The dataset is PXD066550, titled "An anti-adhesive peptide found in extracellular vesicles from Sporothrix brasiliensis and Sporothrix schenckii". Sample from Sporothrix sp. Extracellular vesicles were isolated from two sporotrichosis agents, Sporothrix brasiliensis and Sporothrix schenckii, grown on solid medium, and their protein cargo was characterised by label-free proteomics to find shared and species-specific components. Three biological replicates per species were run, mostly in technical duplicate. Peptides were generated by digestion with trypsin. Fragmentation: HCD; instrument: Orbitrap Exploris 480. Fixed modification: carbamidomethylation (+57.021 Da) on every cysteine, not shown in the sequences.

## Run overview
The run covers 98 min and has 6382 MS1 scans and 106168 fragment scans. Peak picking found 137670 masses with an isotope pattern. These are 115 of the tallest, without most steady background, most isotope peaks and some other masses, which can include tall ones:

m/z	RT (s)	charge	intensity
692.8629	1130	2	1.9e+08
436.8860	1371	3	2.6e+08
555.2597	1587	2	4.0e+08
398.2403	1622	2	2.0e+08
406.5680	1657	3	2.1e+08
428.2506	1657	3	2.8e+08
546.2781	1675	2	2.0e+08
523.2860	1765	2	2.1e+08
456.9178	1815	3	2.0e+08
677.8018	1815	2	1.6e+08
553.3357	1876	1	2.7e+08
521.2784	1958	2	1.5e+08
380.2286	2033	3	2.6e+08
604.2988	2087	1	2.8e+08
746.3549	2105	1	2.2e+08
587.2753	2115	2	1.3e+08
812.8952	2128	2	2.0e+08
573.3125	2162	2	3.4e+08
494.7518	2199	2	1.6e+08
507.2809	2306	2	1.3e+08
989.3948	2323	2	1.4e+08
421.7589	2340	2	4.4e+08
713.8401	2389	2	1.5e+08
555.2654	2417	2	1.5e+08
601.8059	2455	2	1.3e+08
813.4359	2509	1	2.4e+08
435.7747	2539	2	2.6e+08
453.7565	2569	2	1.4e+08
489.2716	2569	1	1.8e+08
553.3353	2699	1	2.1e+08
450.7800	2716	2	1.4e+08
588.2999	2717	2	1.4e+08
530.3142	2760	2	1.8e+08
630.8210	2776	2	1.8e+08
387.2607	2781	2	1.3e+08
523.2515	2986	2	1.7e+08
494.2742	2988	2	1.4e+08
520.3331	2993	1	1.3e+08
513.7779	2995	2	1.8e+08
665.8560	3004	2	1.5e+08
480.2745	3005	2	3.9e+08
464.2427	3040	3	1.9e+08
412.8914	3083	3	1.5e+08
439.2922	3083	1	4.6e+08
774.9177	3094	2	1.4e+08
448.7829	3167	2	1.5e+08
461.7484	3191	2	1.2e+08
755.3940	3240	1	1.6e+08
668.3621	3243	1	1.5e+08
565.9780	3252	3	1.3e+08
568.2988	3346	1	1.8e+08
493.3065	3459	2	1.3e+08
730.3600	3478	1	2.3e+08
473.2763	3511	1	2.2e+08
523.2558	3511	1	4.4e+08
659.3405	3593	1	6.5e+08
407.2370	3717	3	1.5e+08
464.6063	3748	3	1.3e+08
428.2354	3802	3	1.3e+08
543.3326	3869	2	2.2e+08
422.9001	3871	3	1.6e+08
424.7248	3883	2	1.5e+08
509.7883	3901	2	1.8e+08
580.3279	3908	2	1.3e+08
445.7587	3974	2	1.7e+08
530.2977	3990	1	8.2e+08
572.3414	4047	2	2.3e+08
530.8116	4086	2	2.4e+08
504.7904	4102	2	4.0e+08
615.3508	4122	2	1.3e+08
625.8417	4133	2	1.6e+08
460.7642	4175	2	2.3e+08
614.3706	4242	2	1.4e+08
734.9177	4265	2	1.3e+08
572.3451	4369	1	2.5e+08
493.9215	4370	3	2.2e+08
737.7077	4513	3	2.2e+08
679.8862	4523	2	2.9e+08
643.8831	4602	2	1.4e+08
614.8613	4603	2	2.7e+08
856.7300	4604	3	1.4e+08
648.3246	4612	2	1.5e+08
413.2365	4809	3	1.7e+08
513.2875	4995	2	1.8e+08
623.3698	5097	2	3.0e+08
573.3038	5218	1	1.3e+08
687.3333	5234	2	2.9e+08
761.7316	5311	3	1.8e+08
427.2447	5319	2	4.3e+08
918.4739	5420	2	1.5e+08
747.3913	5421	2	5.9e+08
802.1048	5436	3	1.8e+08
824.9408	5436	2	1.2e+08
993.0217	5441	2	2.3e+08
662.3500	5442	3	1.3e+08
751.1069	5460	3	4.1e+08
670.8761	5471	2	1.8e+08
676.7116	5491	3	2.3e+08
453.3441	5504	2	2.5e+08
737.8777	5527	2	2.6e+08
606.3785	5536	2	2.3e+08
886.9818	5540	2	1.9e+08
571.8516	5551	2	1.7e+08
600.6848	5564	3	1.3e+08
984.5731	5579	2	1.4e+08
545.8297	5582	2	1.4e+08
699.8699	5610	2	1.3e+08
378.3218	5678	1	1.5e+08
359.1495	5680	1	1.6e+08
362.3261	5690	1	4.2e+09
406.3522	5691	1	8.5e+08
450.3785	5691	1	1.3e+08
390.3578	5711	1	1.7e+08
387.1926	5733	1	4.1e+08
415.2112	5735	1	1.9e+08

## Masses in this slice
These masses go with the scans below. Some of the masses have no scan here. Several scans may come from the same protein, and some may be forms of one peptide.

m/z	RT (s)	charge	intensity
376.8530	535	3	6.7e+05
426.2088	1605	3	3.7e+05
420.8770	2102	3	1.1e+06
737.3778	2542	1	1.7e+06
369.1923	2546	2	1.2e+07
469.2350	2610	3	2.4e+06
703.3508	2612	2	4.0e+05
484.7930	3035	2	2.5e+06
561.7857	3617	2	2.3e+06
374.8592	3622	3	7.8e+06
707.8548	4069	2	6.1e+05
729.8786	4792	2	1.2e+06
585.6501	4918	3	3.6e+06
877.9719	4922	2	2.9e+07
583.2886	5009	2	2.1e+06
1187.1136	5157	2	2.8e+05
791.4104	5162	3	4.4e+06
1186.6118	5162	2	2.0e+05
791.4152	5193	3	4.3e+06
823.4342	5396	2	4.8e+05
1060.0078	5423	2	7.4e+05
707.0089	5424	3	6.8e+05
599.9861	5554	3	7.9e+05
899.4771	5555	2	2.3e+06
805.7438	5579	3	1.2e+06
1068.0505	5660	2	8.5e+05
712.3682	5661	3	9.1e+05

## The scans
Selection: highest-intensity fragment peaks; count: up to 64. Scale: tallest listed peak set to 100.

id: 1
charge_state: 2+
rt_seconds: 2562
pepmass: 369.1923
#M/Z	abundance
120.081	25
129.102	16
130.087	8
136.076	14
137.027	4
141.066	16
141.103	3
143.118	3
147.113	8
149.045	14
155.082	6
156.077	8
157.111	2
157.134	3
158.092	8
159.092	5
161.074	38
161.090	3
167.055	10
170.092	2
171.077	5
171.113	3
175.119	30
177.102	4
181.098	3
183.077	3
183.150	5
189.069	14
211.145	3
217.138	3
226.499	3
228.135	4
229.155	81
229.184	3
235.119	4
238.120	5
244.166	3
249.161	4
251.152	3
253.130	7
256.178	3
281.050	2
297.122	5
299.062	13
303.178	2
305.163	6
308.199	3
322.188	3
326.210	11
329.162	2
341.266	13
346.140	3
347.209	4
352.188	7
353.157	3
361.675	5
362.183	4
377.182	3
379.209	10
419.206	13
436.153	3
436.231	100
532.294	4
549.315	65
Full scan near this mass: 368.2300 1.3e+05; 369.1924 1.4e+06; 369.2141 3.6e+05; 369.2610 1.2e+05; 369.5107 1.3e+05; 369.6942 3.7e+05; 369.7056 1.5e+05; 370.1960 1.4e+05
Peaks accounted for: imm F 120.081, internal IG-CO 143.118, y1-NH3 158.092, a2 161.074, internal IG 171.113, y1 175.119, b2 189.069, internal IGG 228.135, y2-NH3 305.163, y2 322.188, y3-NH3 362.183, y3 379.209, y4-NH3 419.206, y4 436.231, y5-NH3 532.294, y5 549.315
Potential peptides:
* GMIGGFR [confident]
Protein: Mitochondrial phosphate carrier protein (MIR1_2, A0ABP0CL99, Sporothrix eucalyptigena)

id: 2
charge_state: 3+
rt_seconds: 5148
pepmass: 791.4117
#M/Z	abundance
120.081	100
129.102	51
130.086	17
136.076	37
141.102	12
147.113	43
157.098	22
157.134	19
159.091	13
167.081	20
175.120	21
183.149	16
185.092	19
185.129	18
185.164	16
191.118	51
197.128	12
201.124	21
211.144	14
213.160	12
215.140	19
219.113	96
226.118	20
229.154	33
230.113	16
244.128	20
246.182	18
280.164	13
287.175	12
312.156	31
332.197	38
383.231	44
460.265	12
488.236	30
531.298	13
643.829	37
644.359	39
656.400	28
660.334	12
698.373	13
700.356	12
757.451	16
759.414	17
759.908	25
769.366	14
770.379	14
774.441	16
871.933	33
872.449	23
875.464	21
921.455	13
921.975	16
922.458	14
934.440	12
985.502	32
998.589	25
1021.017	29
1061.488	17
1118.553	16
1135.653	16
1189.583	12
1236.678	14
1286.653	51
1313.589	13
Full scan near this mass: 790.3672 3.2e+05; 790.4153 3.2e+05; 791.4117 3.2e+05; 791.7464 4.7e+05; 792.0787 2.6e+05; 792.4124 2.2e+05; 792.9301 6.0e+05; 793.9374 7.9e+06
Peaks accounted for: imm F 120.081, y1-H2O 129.102, y1-NH3 130.086, y1 147.113, a2 191.118, b2 219.113, y2-NH3 229.154, y2 246.182, internal PVD 312.156, b3 332.197, internal ALTP 383.231, b6 531.298, y6 656.400, y7 757.451, y16^2 871.933, y17^2 921.455, y19^2 985.502, y10 998.589, y20^2 1021.017, y11 1135.653, y12 1236.678
Potential peptides:
* FALAGAVCCSVTHGALTPVDVVK [confident]
Protein: Mitochondrial phosphate carrier protein (MIR1_2, A0ABP0CL99, Sporothrix eucalyptigena)

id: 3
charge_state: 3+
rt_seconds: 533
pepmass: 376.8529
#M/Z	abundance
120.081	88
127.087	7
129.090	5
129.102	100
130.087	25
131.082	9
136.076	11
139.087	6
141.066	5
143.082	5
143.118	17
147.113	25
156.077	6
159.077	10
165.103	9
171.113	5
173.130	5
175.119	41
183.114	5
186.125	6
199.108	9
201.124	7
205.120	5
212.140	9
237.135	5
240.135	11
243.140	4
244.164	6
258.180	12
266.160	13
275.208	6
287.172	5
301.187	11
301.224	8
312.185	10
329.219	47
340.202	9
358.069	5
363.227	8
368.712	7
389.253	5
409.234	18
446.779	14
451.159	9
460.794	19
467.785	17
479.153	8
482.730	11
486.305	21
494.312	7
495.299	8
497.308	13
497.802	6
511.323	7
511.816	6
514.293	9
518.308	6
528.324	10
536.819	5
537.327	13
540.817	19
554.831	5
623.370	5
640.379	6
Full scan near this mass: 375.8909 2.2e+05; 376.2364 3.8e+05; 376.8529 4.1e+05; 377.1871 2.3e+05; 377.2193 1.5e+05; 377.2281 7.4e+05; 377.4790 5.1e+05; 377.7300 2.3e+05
Peaks accounted for: imm F 120.081, y1-H2O 129.102, y1-NH3 130.087, y1 147.113, y2-NH3 258.180, y2 275.208, y6^2 312.185, y4 389.253, y9-NH3^2 482.730, y5 486.305, y6 623.370
Potential peptides:
* FQDDHPGGKK [confident]
Protein: Cytochrome b5 heme-binding domain-containing protein (SEUCBS140593_002115, A0ABP0B3Y3, Sporothrix eucalyptigena)

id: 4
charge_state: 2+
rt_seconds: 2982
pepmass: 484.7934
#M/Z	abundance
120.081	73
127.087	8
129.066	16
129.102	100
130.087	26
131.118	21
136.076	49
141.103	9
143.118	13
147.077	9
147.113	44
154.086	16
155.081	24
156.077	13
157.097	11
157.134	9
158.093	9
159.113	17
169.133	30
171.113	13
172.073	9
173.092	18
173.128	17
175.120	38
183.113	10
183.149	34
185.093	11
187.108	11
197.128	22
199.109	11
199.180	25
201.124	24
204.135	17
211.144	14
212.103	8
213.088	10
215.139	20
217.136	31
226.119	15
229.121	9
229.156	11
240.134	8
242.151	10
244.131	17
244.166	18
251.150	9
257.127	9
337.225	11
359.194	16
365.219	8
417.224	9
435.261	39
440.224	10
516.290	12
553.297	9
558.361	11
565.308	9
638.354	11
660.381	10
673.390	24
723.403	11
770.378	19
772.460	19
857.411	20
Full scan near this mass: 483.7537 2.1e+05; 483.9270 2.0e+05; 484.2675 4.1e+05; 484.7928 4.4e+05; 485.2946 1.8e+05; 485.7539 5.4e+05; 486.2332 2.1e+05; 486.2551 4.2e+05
Peaks accounted for: y1-H2O 129.102, y1-NH3 130.087, y1 147.113, a2 169.133, y2-NH3 187.108, b2 197.128, y2 204.135, y8^2 435.261, y6 673.390, y7 772.460
Potential peptides:
* VPVENLLGK [fairly confident]
Protein: Cytochrome b5 heme-binding domain-containing protein (SEUCBS140593_002115, A0ABP0B3Y3, Sporothrix eucalyptigena)

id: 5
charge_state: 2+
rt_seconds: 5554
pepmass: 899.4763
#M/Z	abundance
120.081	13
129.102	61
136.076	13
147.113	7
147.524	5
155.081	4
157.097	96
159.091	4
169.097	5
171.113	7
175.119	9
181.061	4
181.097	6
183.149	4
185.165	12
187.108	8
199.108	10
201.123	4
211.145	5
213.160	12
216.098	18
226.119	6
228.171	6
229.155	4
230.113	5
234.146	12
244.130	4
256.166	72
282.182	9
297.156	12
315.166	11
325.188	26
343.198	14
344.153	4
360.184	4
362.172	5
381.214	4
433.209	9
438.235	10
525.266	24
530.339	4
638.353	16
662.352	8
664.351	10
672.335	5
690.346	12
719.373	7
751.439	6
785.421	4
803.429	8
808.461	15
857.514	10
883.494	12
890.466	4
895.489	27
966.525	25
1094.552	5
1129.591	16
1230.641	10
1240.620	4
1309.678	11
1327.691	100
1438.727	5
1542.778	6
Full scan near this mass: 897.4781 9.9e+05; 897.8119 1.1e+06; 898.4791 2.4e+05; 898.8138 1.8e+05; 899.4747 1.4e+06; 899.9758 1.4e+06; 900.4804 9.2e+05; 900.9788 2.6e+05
Peaks accounted for: imm F 120.081, a1 129.102, imm Y 136.076, y1 147.113, b1 157.097, internal VS-H2O 169.097, internal GL 171.113, internal PT-H2O 181.097, internal VS 187.108, internal PT 199.108, internal IS 201.123, internal SQ 216.098, internal QP 226.119, a2 228.171, y2 234.146, b2 256.166, internal VSQ-H2O 297.156, internal VSQ 315.166, b3-H2O 325.188, b3 343.198, internal PTY 362.172, y3 381.214, internal PTYA 433.209, y4 438.235, y5 525.266, y6 638.353, y13^2 664.351, y14-H2O^2 719.373, y7 751.439, y8 808.461, precursor-H2O^2 890.466, y9 895.489, y10 966.525, y11 1129.591, y12 1230.641, y13-H2O 1309.678, y13 1327.691, y14-NH3 1438.727, y15 1542.778
Potential peptides:
* (+43.01)-LVSQPTYASGLISGFSK [fairly confident]
Protein: Mitochondrial phosphate carrier protein (MIR1_2, A0ABP0CL99, Sporothrix eucalyptigena)

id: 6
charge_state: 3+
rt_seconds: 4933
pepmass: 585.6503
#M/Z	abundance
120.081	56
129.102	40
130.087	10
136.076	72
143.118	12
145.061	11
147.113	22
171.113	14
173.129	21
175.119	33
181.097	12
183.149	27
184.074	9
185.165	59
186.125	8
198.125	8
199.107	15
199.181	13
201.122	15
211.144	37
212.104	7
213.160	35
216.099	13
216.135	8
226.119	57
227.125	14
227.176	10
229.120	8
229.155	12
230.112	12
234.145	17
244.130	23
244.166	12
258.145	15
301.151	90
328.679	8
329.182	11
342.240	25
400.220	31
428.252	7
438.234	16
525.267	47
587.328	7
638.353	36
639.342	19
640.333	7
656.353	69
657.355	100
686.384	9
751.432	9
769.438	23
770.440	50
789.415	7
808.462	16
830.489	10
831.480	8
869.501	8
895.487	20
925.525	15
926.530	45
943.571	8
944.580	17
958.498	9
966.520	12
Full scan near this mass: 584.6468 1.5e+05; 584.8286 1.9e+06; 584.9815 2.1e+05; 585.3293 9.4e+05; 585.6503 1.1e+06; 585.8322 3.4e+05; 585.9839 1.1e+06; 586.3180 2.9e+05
Compared with scan 5, the neutral mass is about 43.01 Da lighter. Shared peaks include that scan's y2, y4, y5, y6, y7, y8, y9 and y10. Shifted by that mass: that scan's b2 to 213.160.
Peaks accounted for: imm F 120.081, y1-H2O 129.102, y1-NH3 130.087, imm Y 136.076, y1 147.113, a2 185.165, b2 213.160, internal ASG 216.099, y2-H2O 216.135, y2 234.145, internal SGL 258.145, internal ASGL 329.182, b4 428.252, y4 438.234, y5 525.267, y6 638.353, y7 751.432, b7 789.415, y8 808.462, y9 895.487, y10 966.520
Potential peptides:
* LVSQPTYASGLISGFSK [confident]
Protein: Mitochondrial phosphate carrier protein (MIR1_2, A0ABP0CL99, Sporothrix eucalyptigena)

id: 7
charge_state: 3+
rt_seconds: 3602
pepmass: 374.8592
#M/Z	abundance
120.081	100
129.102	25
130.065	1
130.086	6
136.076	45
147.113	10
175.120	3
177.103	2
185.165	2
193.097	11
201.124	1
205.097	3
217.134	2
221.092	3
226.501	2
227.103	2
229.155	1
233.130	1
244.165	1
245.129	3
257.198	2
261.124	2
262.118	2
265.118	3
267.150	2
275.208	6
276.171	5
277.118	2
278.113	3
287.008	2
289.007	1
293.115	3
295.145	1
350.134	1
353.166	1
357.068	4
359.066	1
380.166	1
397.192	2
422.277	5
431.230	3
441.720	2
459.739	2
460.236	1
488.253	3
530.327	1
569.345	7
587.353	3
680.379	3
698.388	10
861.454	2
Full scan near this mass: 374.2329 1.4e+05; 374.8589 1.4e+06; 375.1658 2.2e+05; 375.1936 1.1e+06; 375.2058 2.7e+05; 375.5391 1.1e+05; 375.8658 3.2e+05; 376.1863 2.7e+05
Peaks accounted for: imm F 120.081, y1-H2O 129.102, y1-NH3 130.086, imm Y 136.076, y1 147.113, a2 177.103, internal GY-CO 193.097, b2 205.097, internal GY 221.092, y2-H2O 257.198, b3 262.118, internal YE-CO 265.118, internal FF-CO 267.150, y2 275.208, internal FK 276.171, internal EF 277.118, internal GGY 278.113, internal YE 293.115, internal FF 295.145, internal GYE 350.134, y3 422.277, y6^2 431.230, y7^2 459.739, y8^2 488.253, y4 569.345, y5-H2O 680.379, y5 698.388, y6 861.454
Potential peptides:
* FGGYEFFKK [confident]
Protein: Mitochondrial phosphate carrier protein (MIR1_2, A0ABP0CL99, Sporothrix eucalyptigena)

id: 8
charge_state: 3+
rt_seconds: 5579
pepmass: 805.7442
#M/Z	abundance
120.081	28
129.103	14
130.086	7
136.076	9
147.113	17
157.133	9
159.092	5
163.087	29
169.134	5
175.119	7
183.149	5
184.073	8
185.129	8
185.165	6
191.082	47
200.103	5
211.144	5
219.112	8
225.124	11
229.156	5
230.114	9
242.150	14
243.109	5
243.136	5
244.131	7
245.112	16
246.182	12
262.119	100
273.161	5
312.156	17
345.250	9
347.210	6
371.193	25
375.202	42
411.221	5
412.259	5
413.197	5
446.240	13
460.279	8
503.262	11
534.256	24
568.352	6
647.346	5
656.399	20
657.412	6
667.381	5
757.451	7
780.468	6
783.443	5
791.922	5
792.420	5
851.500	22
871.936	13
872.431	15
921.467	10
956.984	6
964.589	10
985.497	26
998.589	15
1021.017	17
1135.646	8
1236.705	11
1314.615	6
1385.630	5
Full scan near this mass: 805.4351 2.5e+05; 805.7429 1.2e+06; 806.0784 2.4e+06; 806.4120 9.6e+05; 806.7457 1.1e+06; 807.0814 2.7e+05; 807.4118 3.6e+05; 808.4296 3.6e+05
Compared with scan 2, this peptide measures about 43.00 Da heavier. The peaks in common include scan 2's y7, y10, y11, y12, y16^2, y17^2, y19^2 and y20^2. Shifted by that mass: scan 2's b3 to 375.202.
Peaks accounted for: imm F 120.081, y1-H2O 129.103, y1-NH3 130.086, y1 147.113, internal AL-CO 157.133, a1 163.087, internal AL 185.129, b1 191.082, internal AGA 200.103, y2-NH3 229.156, internal LAG 242.150, y2 246.182, b2 262.119, internal PVD 312.156, y3 345.250, a3 347.210, b3 375.202, internal PVDV 411.221, b4 446.240, y4 460.279, b5 503.262, y6 656.399, y7 757.451, y15^2 791.922, y15^2+i 792.420, y16^2 871.936, y16^2+i 872.431, y17^2 921.467, y18^2 956.984, y19^2 985.497, y10 998.589, y20^2 1021.017, y11 1135.646, y12 1236.705
Potential peptides:
* (+43.01)-FALAGAVCCSVTHGALTPVDVVK [fairly confident]
Protein: Mitochondrial phosphate carrier protein (MIR1_2, A0ABP0CL99, Sporothrix eucalyptigena)

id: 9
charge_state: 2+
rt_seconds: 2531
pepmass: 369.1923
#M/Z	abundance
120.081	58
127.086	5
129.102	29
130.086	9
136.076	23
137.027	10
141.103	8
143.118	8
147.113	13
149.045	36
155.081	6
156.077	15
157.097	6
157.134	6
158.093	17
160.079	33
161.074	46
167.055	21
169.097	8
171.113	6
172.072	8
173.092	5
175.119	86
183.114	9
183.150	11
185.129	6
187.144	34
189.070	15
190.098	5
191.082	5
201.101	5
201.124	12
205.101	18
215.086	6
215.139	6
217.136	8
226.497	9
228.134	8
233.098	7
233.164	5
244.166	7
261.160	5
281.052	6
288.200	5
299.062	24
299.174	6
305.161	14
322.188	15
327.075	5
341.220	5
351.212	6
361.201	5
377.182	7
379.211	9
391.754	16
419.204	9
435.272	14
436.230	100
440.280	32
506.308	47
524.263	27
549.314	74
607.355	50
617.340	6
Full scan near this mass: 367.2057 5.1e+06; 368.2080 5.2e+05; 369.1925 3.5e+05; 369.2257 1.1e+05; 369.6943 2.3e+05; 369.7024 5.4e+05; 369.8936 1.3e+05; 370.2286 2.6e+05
The same precursor as scan 1. Recurring here: that scan's b2, y1, y2, y3, y4 and y5.
Peaks accounted for: imm F 120.081, y1-NH3 158.093, a2 161.074, y1 175.119, b2 189.070, internal IGG 228.134, y2-NH3 305.161, y2 322.188, y3-H2O 361.201, y3 379.211, y4-NH3 419.204, y4 436.230, y5 549.314
Potential peptides:
* GMIGGFR [fairly confident]
Protein: Mitochondrial phosphate carrier protein (MIR1_2, A0ABP0CL99, Sporothrix eucalyptigena)

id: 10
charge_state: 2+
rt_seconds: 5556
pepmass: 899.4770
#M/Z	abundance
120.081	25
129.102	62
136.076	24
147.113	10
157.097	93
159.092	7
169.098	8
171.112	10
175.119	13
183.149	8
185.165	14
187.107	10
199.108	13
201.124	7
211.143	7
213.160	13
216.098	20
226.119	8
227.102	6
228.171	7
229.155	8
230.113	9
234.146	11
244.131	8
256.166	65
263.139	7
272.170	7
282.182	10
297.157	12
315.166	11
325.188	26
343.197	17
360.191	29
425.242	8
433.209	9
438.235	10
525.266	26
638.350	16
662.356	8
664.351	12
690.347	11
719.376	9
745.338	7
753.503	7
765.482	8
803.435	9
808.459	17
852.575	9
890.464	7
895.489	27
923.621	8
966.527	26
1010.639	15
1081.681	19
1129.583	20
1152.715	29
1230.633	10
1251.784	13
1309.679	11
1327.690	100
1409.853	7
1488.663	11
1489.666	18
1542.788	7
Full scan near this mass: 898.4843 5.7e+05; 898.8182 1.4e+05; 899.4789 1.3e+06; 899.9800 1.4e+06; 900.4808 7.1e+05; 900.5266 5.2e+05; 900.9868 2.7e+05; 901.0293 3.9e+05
The same precursor as scan 5 and at about the same time. Shared peaks include that scan's y8, y9, y10, y11, y12, y13, y13^2 and y15.
Peaks accounted for: imm F 120.081, a1 129.102, imm Y 136.076, y1 147.113, b1 157.097, internal VS-H2O 169.098, internal GL 171.112, internal VS 187.107, internal PT 199.108, internal IS 201.124, internal SQ 216.098, internal QP 226.119, a2 228.171, y2 234.146, b2 256.166, internal VSQ-H2O 297.157, internal VSQ 315.166, b3-H2O 325.188, b3 343.197, internal PTYA 433.209, y4 438.235, y5 525.266, y6 638.350, y13^2 664.351, y14-H2O^2 719.376, y8 808.459, precursor-H2O^2 890.464, y9 895.489, y10 966.527, y11 1129.583, y12 1230.633, y13-H2O 1309.679, y13 1327.690, y15 1542.788
Potential peptides:
* (+43.01)-LVSQPTYASGLISGFSK [fairly confident]
Protein: Mitochondrial phosphate carrier protein (MIR1_2, A0ABP0CL99, Sporothrix eucalyptigena)

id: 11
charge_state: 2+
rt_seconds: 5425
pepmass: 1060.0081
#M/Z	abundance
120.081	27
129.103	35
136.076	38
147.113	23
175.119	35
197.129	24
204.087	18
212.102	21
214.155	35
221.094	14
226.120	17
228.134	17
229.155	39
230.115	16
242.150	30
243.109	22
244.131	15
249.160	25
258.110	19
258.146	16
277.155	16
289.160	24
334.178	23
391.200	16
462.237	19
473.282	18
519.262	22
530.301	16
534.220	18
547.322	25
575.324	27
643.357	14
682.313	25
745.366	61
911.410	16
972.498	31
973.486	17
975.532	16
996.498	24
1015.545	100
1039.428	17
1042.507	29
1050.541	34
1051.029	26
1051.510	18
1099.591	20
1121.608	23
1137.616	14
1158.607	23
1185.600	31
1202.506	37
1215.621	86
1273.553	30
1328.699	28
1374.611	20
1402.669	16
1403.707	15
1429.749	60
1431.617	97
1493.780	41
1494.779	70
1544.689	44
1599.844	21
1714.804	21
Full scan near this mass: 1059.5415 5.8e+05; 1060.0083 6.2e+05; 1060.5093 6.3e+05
Peaks accounted for: imm Y 136.076, y1 175.119, internal GTA-H2O 212.102, b2 221.094, internal GTA 230.115, internal LAG 242.150, y2 289.160, b3 334.178, b5 462.237, y4 519.262, a6 547.322, b6 575.324, y5 682.313, y8 1039.428, precursor-NH3^2 1051.510, y9 1202.506, y10 1273.553, y11 1374.611, y12 1431.617, y13 1544.689, y15 1714.804
Potential peptides:
* GYLAGLLGTAYQNDYTENR [confident]
Protein: Cytochrome b5 heme-binding domain-containing protein (SEUCBS140593_002115, A0ABP0B3Y3, Sporothrix eucalyptigena)
Probable co-eluting peptide: YINQGITLGSVNLPEVNMR [z=2] - b2 277.155, b3 391.200, y6 745.366, y8 972.498, y11 1215.621, y12 1328.699, y13 1429.749, b15 1599.844

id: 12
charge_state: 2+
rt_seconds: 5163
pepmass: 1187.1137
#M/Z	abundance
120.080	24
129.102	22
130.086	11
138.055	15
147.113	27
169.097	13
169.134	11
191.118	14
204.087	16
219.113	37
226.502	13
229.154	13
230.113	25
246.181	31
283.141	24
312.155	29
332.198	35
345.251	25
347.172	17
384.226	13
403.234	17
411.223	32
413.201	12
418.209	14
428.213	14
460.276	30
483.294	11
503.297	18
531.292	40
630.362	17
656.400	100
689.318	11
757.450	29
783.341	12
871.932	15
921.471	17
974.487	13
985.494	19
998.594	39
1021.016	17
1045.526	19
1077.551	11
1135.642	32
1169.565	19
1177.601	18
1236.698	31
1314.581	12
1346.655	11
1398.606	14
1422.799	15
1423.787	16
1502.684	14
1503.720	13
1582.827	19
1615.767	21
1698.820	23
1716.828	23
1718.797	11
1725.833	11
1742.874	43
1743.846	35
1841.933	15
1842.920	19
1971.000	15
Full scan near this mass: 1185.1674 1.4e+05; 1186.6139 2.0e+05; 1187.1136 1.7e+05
Peaks accounted for: imm F 120.080, y1-H2O 129.102, y1-NH3 130.086, y1 147.113, a2 191.118, b2 219.113, y2-NH3 229.154, y2 246.181, internal PVD 312.155, b3 332.198, y3 345.251, b4 403.234, internal PVDV 411.223, internal TPVD 413.201, y4 460.276, a6 503.297, b6 531.292, b7 630.362, y6 656.400, y7 757.450, y16^2 871.932, y17^2 921.471, y19^2 985.494, y10 998.594, y20^2 1021.016, y21^2 1077.551, y11 1135.642, precursor-H2O^2 1177.601, y12 1236.698, y14 1422.799, b15 1502.684, y15 1582.827, b16 1615.767, b17-H2O 1698.820, b17 1716.828, y16-NH3 1725.833, y16 1742.874, y17 1841.933
Potential peptides:
* FALAGAVCCSVTHGALTPVDVVK via the M+1 peak [confident]
Protein: Mitochondrial phosphate carrier protein (MIR1_2, A0ABP0CL99, Sporothrix eucalyptigena)

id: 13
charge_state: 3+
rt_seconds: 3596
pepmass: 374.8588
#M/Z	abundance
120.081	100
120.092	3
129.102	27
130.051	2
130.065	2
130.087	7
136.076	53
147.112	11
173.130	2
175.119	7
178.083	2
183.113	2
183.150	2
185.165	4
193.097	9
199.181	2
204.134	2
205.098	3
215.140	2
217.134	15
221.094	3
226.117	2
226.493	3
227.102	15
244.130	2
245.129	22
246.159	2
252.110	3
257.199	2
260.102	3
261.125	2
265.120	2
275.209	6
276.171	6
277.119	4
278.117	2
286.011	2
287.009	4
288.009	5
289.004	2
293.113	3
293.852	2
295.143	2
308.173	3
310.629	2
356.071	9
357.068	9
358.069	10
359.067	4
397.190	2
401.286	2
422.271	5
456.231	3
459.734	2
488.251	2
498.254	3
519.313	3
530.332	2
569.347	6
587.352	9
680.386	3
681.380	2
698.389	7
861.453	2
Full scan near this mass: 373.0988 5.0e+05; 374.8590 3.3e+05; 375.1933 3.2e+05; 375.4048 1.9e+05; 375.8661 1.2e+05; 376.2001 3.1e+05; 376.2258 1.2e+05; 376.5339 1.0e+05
The same precursor as scan 7 and at about the same time. Shared peaks include scan 7's y1, y2, y3, y4, y5, y6, y7^2 and y8^2.
Peaks accounted for: imm F 120.081, y1-H2O 129.102, y1-NH3 130.087, imm Y 136.076, y1 147.112, internal GY-CO 193.097, b2 205.098, internal GY 221.094, y2-H2O 257.199, internal YE-CO 265.120, y2 275.209, internal FK 276.171, internal EF 277.119, internal YE 293.113, internal FF 295.143, y3 422.271, y7^2 459.734, y8^2 488.251, y4 569.347, y5-H2O 680.386, y5 698.389, y6 861.453
Potential peptides:
* FGGYEFFKK [confident]
Protein: Mitochondrial phosphate carrier protein (MIR1_2, A0ABP0CL99, Sporothrix eucalyptigena)

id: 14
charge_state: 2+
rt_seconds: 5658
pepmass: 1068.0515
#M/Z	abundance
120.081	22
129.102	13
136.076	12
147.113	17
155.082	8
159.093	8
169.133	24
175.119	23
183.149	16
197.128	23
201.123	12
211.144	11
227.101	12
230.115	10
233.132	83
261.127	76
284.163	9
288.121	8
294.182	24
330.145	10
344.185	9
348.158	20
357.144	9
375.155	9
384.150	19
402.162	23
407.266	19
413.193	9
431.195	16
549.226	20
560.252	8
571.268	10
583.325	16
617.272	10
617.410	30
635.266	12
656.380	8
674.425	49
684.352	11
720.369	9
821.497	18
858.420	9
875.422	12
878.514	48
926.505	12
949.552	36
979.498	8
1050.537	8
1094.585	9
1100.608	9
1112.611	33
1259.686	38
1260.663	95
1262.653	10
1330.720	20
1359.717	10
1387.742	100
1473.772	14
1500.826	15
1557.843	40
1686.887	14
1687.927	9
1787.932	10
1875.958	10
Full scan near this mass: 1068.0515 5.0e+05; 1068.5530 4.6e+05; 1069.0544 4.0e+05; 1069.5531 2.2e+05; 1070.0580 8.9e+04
Peaks accounted for: imm F 120.081, y1-H2O 129.102, imm Y 136.076, y1 147.113, internal GP 155.082, internal PI-CO 183.149, b2-CH4SO 197.128, internal LS 201.123, internal PI 211.144, a2 233.132, b2 261.127, b3-CH4SO 284.163, internal TEG 288.121, y2 294.182, b3-H2O 330.145, b3 348.158, y3 407.266, b4-H2O 431.195, b6 635.266, y6 674.425, y7 821.497, y8 878.514, y9 949.552, y10 1112.611, y11 1259.686, y12 1330.720, y13 1387.742, y14 1500.826, y15 1557.843, y16 1686.887, y17 1787.932
Potential peptides:
* M(+15.99)LSTEGIGAFYAGFGPILFK [confident]
Protein: Mitochondrial phosphate carrier protein (MIR1_2, A0ABP0CL99, Sporothrix eucalyptigena)

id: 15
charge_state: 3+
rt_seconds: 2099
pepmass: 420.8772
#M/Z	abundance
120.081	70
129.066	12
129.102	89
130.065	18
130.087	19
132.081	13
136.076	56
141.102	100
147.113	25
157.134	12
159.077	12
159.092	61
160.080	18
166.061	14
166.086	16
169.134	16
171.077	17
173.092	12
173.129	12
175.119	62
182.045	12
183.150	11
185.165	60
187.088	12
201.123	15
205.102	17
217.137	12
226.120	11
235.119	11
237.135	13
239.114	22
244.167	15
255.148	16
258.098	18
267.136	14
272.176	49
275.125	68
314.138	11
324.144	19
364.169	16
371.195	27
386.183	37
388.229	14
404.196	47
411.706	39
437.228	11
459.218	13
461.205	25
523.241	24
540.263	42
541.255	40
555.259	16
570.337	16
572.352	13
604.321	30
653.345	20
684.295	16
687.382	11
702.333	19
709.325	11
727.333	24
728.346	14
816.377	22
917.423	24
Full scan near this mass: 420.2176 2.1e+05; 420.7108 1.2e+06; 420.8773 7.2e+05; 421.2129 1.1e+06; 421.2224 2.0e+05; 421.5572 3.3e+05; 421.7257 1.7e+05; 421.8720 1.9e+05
Peaks accounted for: imm F 120.081, y1 175.119, a2 185.165, y7^2 459.218, y4 555.259, y5 702.333, y6 816.377, y7 917.423
Potential peptides:
* VIMTNFNHER [confident]
Protein: Cytochrome b5 heme-binding domain-containing protein (SEUCBS140593_002115, A0ABP0B3Y3, Sporothrix eucalyptigena)

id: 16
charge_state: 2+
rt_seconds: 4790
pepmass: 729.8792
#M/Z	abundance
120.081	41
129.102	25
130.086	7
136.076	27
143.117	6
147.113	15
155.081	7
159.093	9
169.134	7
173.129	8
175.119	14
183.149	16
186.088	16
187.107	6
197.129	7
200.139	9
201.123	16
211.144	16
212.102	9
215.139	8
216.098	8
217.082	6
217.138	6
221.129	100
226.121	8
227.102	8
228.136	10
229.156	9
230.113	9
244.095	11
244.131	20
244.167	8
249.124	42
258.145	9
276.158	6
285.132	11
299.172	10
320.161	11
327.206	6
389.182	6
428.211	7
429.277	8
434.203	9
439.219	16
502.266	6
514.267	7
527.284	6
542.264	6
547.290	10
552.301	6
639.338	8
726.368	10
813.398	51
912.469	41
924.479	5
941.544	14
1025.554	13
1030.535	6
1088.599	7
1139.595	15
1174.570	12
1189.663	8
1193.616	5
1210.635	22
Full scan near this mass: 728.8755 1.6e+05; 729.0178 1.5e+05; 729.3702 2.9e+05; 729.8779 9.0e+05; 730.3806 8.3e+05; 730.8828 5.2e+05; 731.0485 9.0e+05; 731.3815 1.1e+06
Peaks accounted for: imm F 120.081, y1-H2O 129.102, y1-NH3 130.086, imm Y 136.076, y1 147.113, internal SL-CO 173.129, internal AN 186.088, internal VS 187.107, internal NL-CO 200.139, internal SL 201.123, a2 221.129, internal NL 228.136, b2 249.124, y2-H2O 258.145, y2 276.158, internal ANL 299.172, b3 320.161, internal NLV 327.206, b4 434.203, y3 439.219, b5 547.290, y4 552.301, y5 639.338, y6 726.368, y7 813.398, y8 912.469, y9 1025.554, y10 1139.595, y11-NH3 1193.616, y11 1210.635
Potential peptides:
* TFANLVSSSLYEK [confident]
Protein: Proteasome subunit beta (PUP3, A0ABP0ASA8, Sporothrix eucalyptigena)

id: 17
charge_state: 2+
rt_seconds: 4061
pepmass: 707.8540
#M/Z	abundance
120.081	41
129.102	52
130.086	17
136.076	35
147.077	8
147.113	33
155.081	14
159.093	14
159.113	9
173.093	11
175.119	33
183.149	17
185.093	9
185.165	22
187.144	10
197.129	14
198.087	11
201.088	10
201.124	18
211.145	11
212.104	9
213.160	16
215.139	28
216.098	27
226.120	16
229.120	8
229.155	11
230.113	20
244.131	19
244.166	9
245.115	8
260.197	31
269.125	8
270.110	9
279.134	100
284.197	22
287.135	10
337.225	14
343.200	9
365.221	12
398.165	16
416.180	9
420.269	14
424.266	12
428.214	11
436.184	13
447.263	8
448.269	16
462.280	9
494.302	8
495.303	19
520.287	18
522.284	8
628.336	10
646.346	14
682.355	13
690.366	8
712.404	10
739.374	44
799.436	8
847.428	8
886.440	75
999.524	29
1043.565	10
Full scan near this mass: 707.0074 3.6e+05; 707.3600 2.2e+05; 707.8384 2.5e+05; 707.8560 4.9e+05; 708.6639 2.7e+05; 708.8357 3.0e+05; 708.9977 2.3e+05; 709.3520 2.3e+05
Peaks accounted for: imm F 120.081, imm Y 136.076, a2 173.093, y1 175.119, b2 201.088, internal ASQ-H2O 269.125, b3-H2O 270.110, internal ASQ 287.135, b4-H2O 398.165, b4 416.180, y6 682.355, y7 739.374, y8 886.440, y9 999.524
Potential peptides:
* EASQIFGGLSYSR [confident]
Protein: Cytochrome b5 heme-binding domain-containing protein (SEUCBS140593_002115, A0ABP0B3Y3, Sporothrix eucalyptigena)

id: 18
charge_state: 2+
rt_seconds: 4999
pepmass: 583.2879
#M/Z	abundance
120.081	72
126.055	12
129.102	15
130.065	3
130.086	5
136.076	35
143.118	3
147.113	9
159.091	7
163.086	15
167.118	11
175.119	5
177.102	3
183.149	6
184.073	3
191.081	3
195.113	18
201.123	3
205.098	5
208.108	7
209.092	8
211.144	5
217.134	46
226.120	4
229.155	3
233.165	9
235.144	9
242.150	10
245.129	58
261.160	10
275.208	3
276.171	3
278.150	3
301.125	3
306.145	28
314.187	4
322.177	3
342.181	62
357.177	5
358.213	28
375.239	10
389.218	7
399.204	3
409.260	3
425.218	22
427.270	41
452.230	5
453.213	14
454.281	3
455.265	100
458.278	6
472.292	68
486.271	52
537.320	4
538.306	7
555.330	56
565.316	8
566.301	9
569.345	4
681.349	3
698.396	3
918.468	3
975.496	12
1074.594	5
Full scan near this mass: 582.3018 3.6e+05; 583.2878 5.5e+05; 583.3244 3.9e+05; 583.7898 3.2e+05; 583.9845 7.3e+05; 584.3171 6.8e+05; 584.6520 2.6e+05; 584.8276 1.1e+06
Compared with scan 7, the neutral mass is about 43.01 Da heavier. The peaks in common include that scan's y1, y2 and y4.
Peaks accounted for: imm F 120.081, y1-H2O 129.102, y1-NH3 130.086, imm Y 136.076, y1 147.113, a1 163.086, b1 191.081, y2 275.208, y4 569.345, y7 918.468, y8 975.496
Potential peptides:
* (+43.01)-FGGYEFFKK [leaning]
Protein: Mitochondrial phosphate carrier protein (MIR1_2, A0ABP0CL99, Sporothrix eucalyptigena), if the peptide is right

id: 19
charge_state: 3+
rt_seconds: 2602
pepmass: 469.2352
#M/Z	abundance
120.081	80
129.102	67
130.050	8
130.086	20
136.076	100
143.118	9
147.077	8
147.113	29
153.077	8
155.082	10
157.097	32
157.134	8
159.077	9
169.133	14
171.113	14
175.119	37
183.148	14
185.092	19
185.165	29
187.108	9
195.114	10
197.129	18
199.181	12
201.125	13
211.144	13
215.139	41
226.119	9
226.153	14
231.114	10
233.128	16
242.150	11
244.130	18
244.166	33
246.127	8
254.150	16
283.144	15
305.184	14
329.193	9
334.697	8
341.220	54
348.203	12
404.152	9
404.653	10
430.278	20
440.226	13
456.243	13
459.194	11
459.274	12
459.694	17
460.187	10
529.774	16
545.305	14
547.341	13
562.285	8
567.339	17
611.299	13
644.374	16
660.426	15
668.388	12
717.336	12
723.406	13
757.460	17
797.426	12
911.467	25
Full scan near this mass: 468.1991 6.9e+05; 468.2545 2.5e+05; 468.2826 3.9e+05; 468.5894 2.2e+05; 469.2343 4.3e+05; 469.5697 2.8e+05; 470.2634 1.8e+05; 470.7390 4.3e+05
Peaks accounted for: imm F 120.081, imm Y 136.076, a2 157.097, y1 175.119, b2 185.092, y6^2 334.697, y4 430.278, y11^3 440.226, y8^2 456.243, y9^2 529.774, y5 567.339, y10^2 611.299, y6 668.388, y7 797.426, y8 911.467
Potential peptides:
* SPYFNETHAALR [confident]
Protein: Cytochrome b5 heme-binding domain-containing protein (SEUCBS140593_002115, A0ABP0B3Y3, Sporothrix eucalyptigena)

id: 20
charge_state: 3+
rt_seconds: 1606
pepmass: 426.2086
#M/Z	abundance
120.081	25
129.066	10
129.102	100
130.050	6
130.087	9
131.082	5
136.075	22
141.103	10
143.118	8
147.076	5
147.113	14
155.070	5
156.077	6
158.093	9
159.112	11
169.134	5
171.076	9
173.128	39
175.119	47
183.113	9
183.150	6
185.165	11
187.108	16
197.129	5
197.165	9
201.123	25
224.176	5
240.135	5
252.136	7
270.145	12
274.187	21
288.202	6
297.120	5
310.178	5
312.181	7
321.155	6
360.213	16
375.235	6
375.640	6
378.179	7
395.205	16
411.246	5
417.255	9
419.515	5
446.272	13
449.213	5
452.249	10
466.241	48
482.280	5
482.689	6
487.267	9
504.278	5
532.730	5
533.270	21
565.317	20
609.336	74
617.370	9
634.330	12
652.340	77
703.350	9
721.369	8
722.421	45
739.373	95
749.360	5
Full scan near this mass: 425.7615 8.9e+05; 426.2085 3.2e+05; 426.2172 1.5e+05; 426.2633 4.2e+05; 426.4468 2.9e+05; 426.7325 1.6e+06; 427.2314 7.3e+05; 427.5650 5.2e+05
Peaks accounted for: imm F 120.081, y1-NH3 158.093, y1 175.119, a2 185.165, y8^2 532.730
Potential peptides:
* VIM(+15.99)TNFNHER [tentative]
Protein: Cytochrome b5 heme-binding domain-containing protein (SEUCBS140593_002115, A0ABP0B3Y3, Sporothrix eucalyptigena), if the peptide is right

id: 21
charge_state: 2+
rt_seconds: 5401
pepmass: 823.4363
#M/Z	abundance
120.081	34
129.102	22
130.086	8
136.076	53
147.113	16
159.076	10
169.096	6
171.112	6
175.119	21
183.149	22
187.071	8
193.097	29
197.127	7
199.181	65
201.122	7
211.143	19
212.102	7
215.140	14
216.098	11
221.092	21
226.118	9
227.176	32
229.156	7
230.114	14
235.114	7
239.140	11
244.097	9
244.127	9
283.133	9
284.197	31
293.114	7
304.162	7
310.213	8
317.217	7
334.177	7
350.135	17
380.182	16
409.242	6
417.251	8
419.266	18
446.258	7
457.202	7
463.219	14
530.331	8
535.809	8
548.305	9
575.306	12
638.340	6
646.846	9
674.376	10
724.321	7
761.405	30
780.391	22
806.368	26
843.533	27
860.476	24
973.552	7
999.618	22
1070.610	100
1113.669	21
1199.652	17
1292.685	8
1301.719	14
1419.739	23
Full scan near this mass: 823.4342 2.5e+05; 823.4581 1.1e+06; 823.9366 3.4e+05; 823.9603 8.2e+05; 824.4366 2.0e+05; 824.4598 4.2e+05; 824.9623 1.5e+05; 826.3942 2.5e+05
Peaks accounted for: b2 159.076, y1 175.119, b3 216.098, y2 304.162, y3 417.251, y4 530.331, y7 843.533, y9 999.618, y10 1113.669, y12 1301.719
Potential peptides:
* TGGEGMNGVSLLLIER [fairly confident]
Protein: Cytochrome b5 heme-binding domain-containing protein (SEUCBS140593_002115, A0ABP0B3Y3, Sporothrix eucalyptigena)

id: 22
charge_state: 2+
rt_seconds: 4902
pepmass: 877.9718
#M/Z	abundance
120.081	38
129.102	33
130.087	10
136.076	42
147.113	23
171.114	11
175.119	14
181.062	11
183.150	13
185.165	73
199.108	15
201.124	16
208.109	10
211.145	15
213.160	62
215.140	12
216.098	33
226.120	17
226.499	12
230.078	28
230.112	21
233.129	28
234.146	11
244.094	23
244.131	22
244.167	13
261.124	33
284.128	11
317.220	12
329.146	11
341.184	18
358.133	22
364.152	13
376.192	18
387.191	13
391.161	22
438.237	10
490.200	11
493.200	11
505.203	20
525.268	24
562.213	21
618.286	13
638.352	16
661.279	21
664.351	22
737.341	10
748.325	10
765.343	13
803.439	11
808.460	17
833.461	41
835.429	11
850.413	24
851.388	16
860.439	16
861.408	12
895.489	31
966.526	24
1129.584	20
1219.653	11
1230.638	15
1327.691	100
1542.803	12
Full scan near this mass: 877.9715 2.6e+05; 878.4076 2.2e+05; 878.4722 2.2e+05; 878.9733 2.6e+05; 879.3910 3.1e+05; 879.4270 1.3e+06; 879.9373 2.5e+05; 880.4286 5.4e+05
The same neutral mass as scan 6, at another charge. Recurring here: scan 6's y1, y2, y4, y5, y6, y8, y9 and y10.
Peaks accounted for: imm F 120.081, y1-H2O 129.102, y1-NH3 130.087, imm Y 136.076, y1 147.113, internal GL 171.114, a2 185.165, internal PT 199.108, internal IS 201.124, b2 213.160, internal SQ 216.098, internal QP 226.120, y2 234.146, y4 438.237, y5 525.268, y6 638.352, y13^2 664.351, y8 808.460, y9 895.489, y10 966.526, y11 1129.584, y12 1230.638, y13 1327.691, y15 1542.803
Potential peptides:
* LVSQPTYASGLISGFSK [confident]
Protein: Mitochondrial phosphate carrier protein (MIR1_2, A0ABP0CL99, Sporothrix eucalyptigena)

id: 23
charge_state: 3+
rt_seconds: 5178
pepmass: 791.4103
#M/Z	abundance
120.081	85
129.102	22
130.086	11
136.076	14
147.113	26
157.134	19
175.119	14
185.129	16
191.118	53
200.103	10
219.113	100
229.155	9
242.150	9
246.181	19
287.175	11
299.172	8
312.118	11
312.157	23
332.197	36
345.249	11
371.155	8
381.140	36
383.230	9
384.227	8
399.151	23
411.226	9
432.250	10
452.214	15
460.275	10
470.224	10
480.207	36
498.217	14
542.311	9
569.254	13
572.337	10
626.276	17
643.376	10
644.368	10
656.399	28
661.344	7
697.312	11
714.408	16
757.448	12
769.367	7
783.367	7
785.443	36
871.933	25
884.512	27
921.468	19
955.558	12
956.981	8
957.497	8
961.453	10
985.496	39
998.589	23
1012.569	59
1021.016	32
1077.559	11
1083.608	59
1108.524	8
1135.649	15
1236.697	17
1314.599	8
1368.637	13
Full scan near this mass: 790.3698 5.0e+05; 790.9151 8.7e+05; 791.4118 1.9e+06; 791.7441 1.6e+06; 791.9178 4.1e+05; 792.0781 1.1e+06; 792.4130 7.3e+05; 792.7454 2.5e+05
Same precursor as scan 2. Recurring here: scan 2's y7, y10, y11, y12, y16^2, y17^2, y19^2 and y20^2.
Peaks accounted for: imm F 120.081, y1-H2O 129.102, y1-NH3 130.086, y1 147.113, internal AL-CO 157.134, internal AL 185.129, a2 191.118, internal AGA 200.103, b2 219.113, y2-NH3 229.155, internal LAG 242.150, y2 246.181, internal AGAV 299.172, internal PVD 312.157, b3 332.197, y3 345.249, internal ALTP 383.230, internal PVDV 411.226, y4 460.275, y6 656.399, y7 757.448, y16^2 871.933, y17^2 921.468, b19^2 956.981, y19^2 985.496, y10 998.589, y20^2 1021.016, y21^2 1077.559, y11 1135.649, y12 1236.697
Potential peptides:
* FALAGAVCCSVTHGALTPVDVVK [confident]
Protein: Mitochondrial phosphate carrier protein (MIR1_2, A0ABP0CL99, Sporothrix eucalyptigena)

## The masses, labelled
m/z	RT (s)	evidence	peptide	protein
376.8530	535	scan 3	FQDDHPGGKK	Cytochrome b5 heme-binding domain-containing protein (A0ABP0B3Y3)
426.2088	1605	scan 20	VIM(+15.99)TNFNHER (uncertain)	Cytochrome b5 heme-binding domain-containing protein (A0ABP0B3Y3), if the peptide is right
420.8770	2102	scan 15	VIMTNFNHER	Cytochrome b5 heme-binding domain-containing protein (A0ABP0B3Y3)
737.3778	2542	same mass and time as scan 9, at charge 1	GMIGGFR	Mitochondrial phosphate carrier protein (A0ABP0CL99)
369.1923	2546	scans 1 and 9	GMIGGFR	Mitochondrial phosphate carrier protein (A0ABP0CL99)
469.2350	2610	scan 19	SPYFNETHAALR	Cytochrome b5 heme-binding domain-containing protein (A0ABP0B3Y3)
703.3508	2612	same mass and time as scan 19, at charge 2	SPYFNETHAALR	Cytochrome b5 heme-binding domain-containing protein (A0ABP0B3Y3)
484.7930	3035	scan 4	VPVENLLGK	Cytochrome b5 heme-binding domain-containing protein (A0ABP0B3Y3)
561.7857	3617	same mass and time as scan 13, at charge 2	FGGYEFFKK	Mitochondrial phosphate carrier protein (A0ABP0CL99)
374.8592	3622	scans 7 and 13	FGGYEFFKK	Mitochondrial phosphate carrier protein (A0ABP0CL99)
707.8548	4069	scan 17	EASQIFGGLSYSR	Cytochrome b5 heme-binding domain-containing protein (A0ABP0B3Y3)
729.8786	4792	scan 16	TFANLVSSSLYEK	PUP3
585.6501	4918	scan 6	LVSQPTYASGLISGFSK	Mitochondrial phosphate carrier protein (A0ABP0CL99)
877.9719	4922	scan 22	LVSQPTYASGLISGFSK	Mitochondrial phosphate carrier protein (A0ABP0CL99)
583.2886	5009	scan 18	(+43.01)-FGGYEFFKK (uncertain)	Mitochondrial phosphate carrier protein (A0ABP0CL99), if the peptide is right
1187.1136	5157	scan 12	FALAGAVCCSVTHGALTPVDVVK via the M+1 peak	Mitochondrial phosphate carrier protein (A0ABP0CL99)
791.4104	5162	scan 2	FALAGAVCCSVTHGALTPVDVVK	Mitochondrial phosphate carrier protein (A0ABP0CL99)
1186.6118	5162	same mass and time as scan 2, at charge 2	FALAGAVCCSVTHGALTPVDVVK	Mitochondrial phosphate carrier protein (A0ABP0CL99)
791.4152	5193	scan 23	FALAGAVCCSVTHGALTPVDVVK	Mitochondrial phosphate carrier protein (A0ABP0CL99)
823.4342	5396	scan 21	TGGEGMNGVSLLLIER	Cytochrome b5 heme-binding domain-containing protein (A0ABP0B3Y3)
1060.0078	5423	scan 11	GYLAGLLGTAYQNDYTENR	Cytochrome b5 heme-binding domain-containing protein (A0ABP0B3Y3)
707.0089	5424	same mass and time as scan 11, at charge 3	GYLAGLLGTAYQNDYTENR	Cytochrome b5 heme-binding domain-containing protein (A0ABP0B3Y3)
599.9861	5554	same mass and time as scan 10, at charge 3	(+43.01)-LVSQPTYASGLISGFSK	Mitochondrial phosphate carrier protein (A0ABP0CL99)
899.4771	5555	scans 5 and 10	(+43.01)-LVSQPTYASGLISGFSK	Mitochondrial phosphate carrier protein (A0ABP0CL99)
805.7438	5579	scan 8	(+43.01)-FALAGAVCCSVTHGALTPVDVVK	Mitochondrial phosphate carrier protein (A0ABP0CL99)
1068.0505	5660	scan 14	M(+15.99)LSTEGIGAFYAGFGPILFK	Mitochondrial phosphate carrier protein (A0ABP0CL99)
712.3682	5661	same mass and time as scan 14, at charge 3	M(+15.99)LSTEGIGAFYAGFGPILFK	Mitochondrial phosphate carrier protein (A0ABP0CL99)

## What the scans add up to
- Scans 1, 2, 5, 6, 7, 8, 9, 10, 12, 13, 14, 22 and 23: 5 peptides of Mitochondrial phosphate carrier protein (MIR1_2, A0ABP0CL99, Sporothrix eucalyptigena). These scans cover residues 27-49, 62-68, 98-106 and 150-186 of its 314 residues. Scan 18 may belong here too.
- Scans 3, 4, 11, 15, 17, 19 and 21: 7 peptides of Cytochrome b5 heme-binding domain-containing protein (SEUCBS140593_002115, A0ABP0B3Y3, Sporothrix eucalyptigena). These scans cover residues 33-42, 137-148, 184-202, 322-337, 367-375, 382-391 and 487-499 of its 545 residues. Scan 20 may belong here too.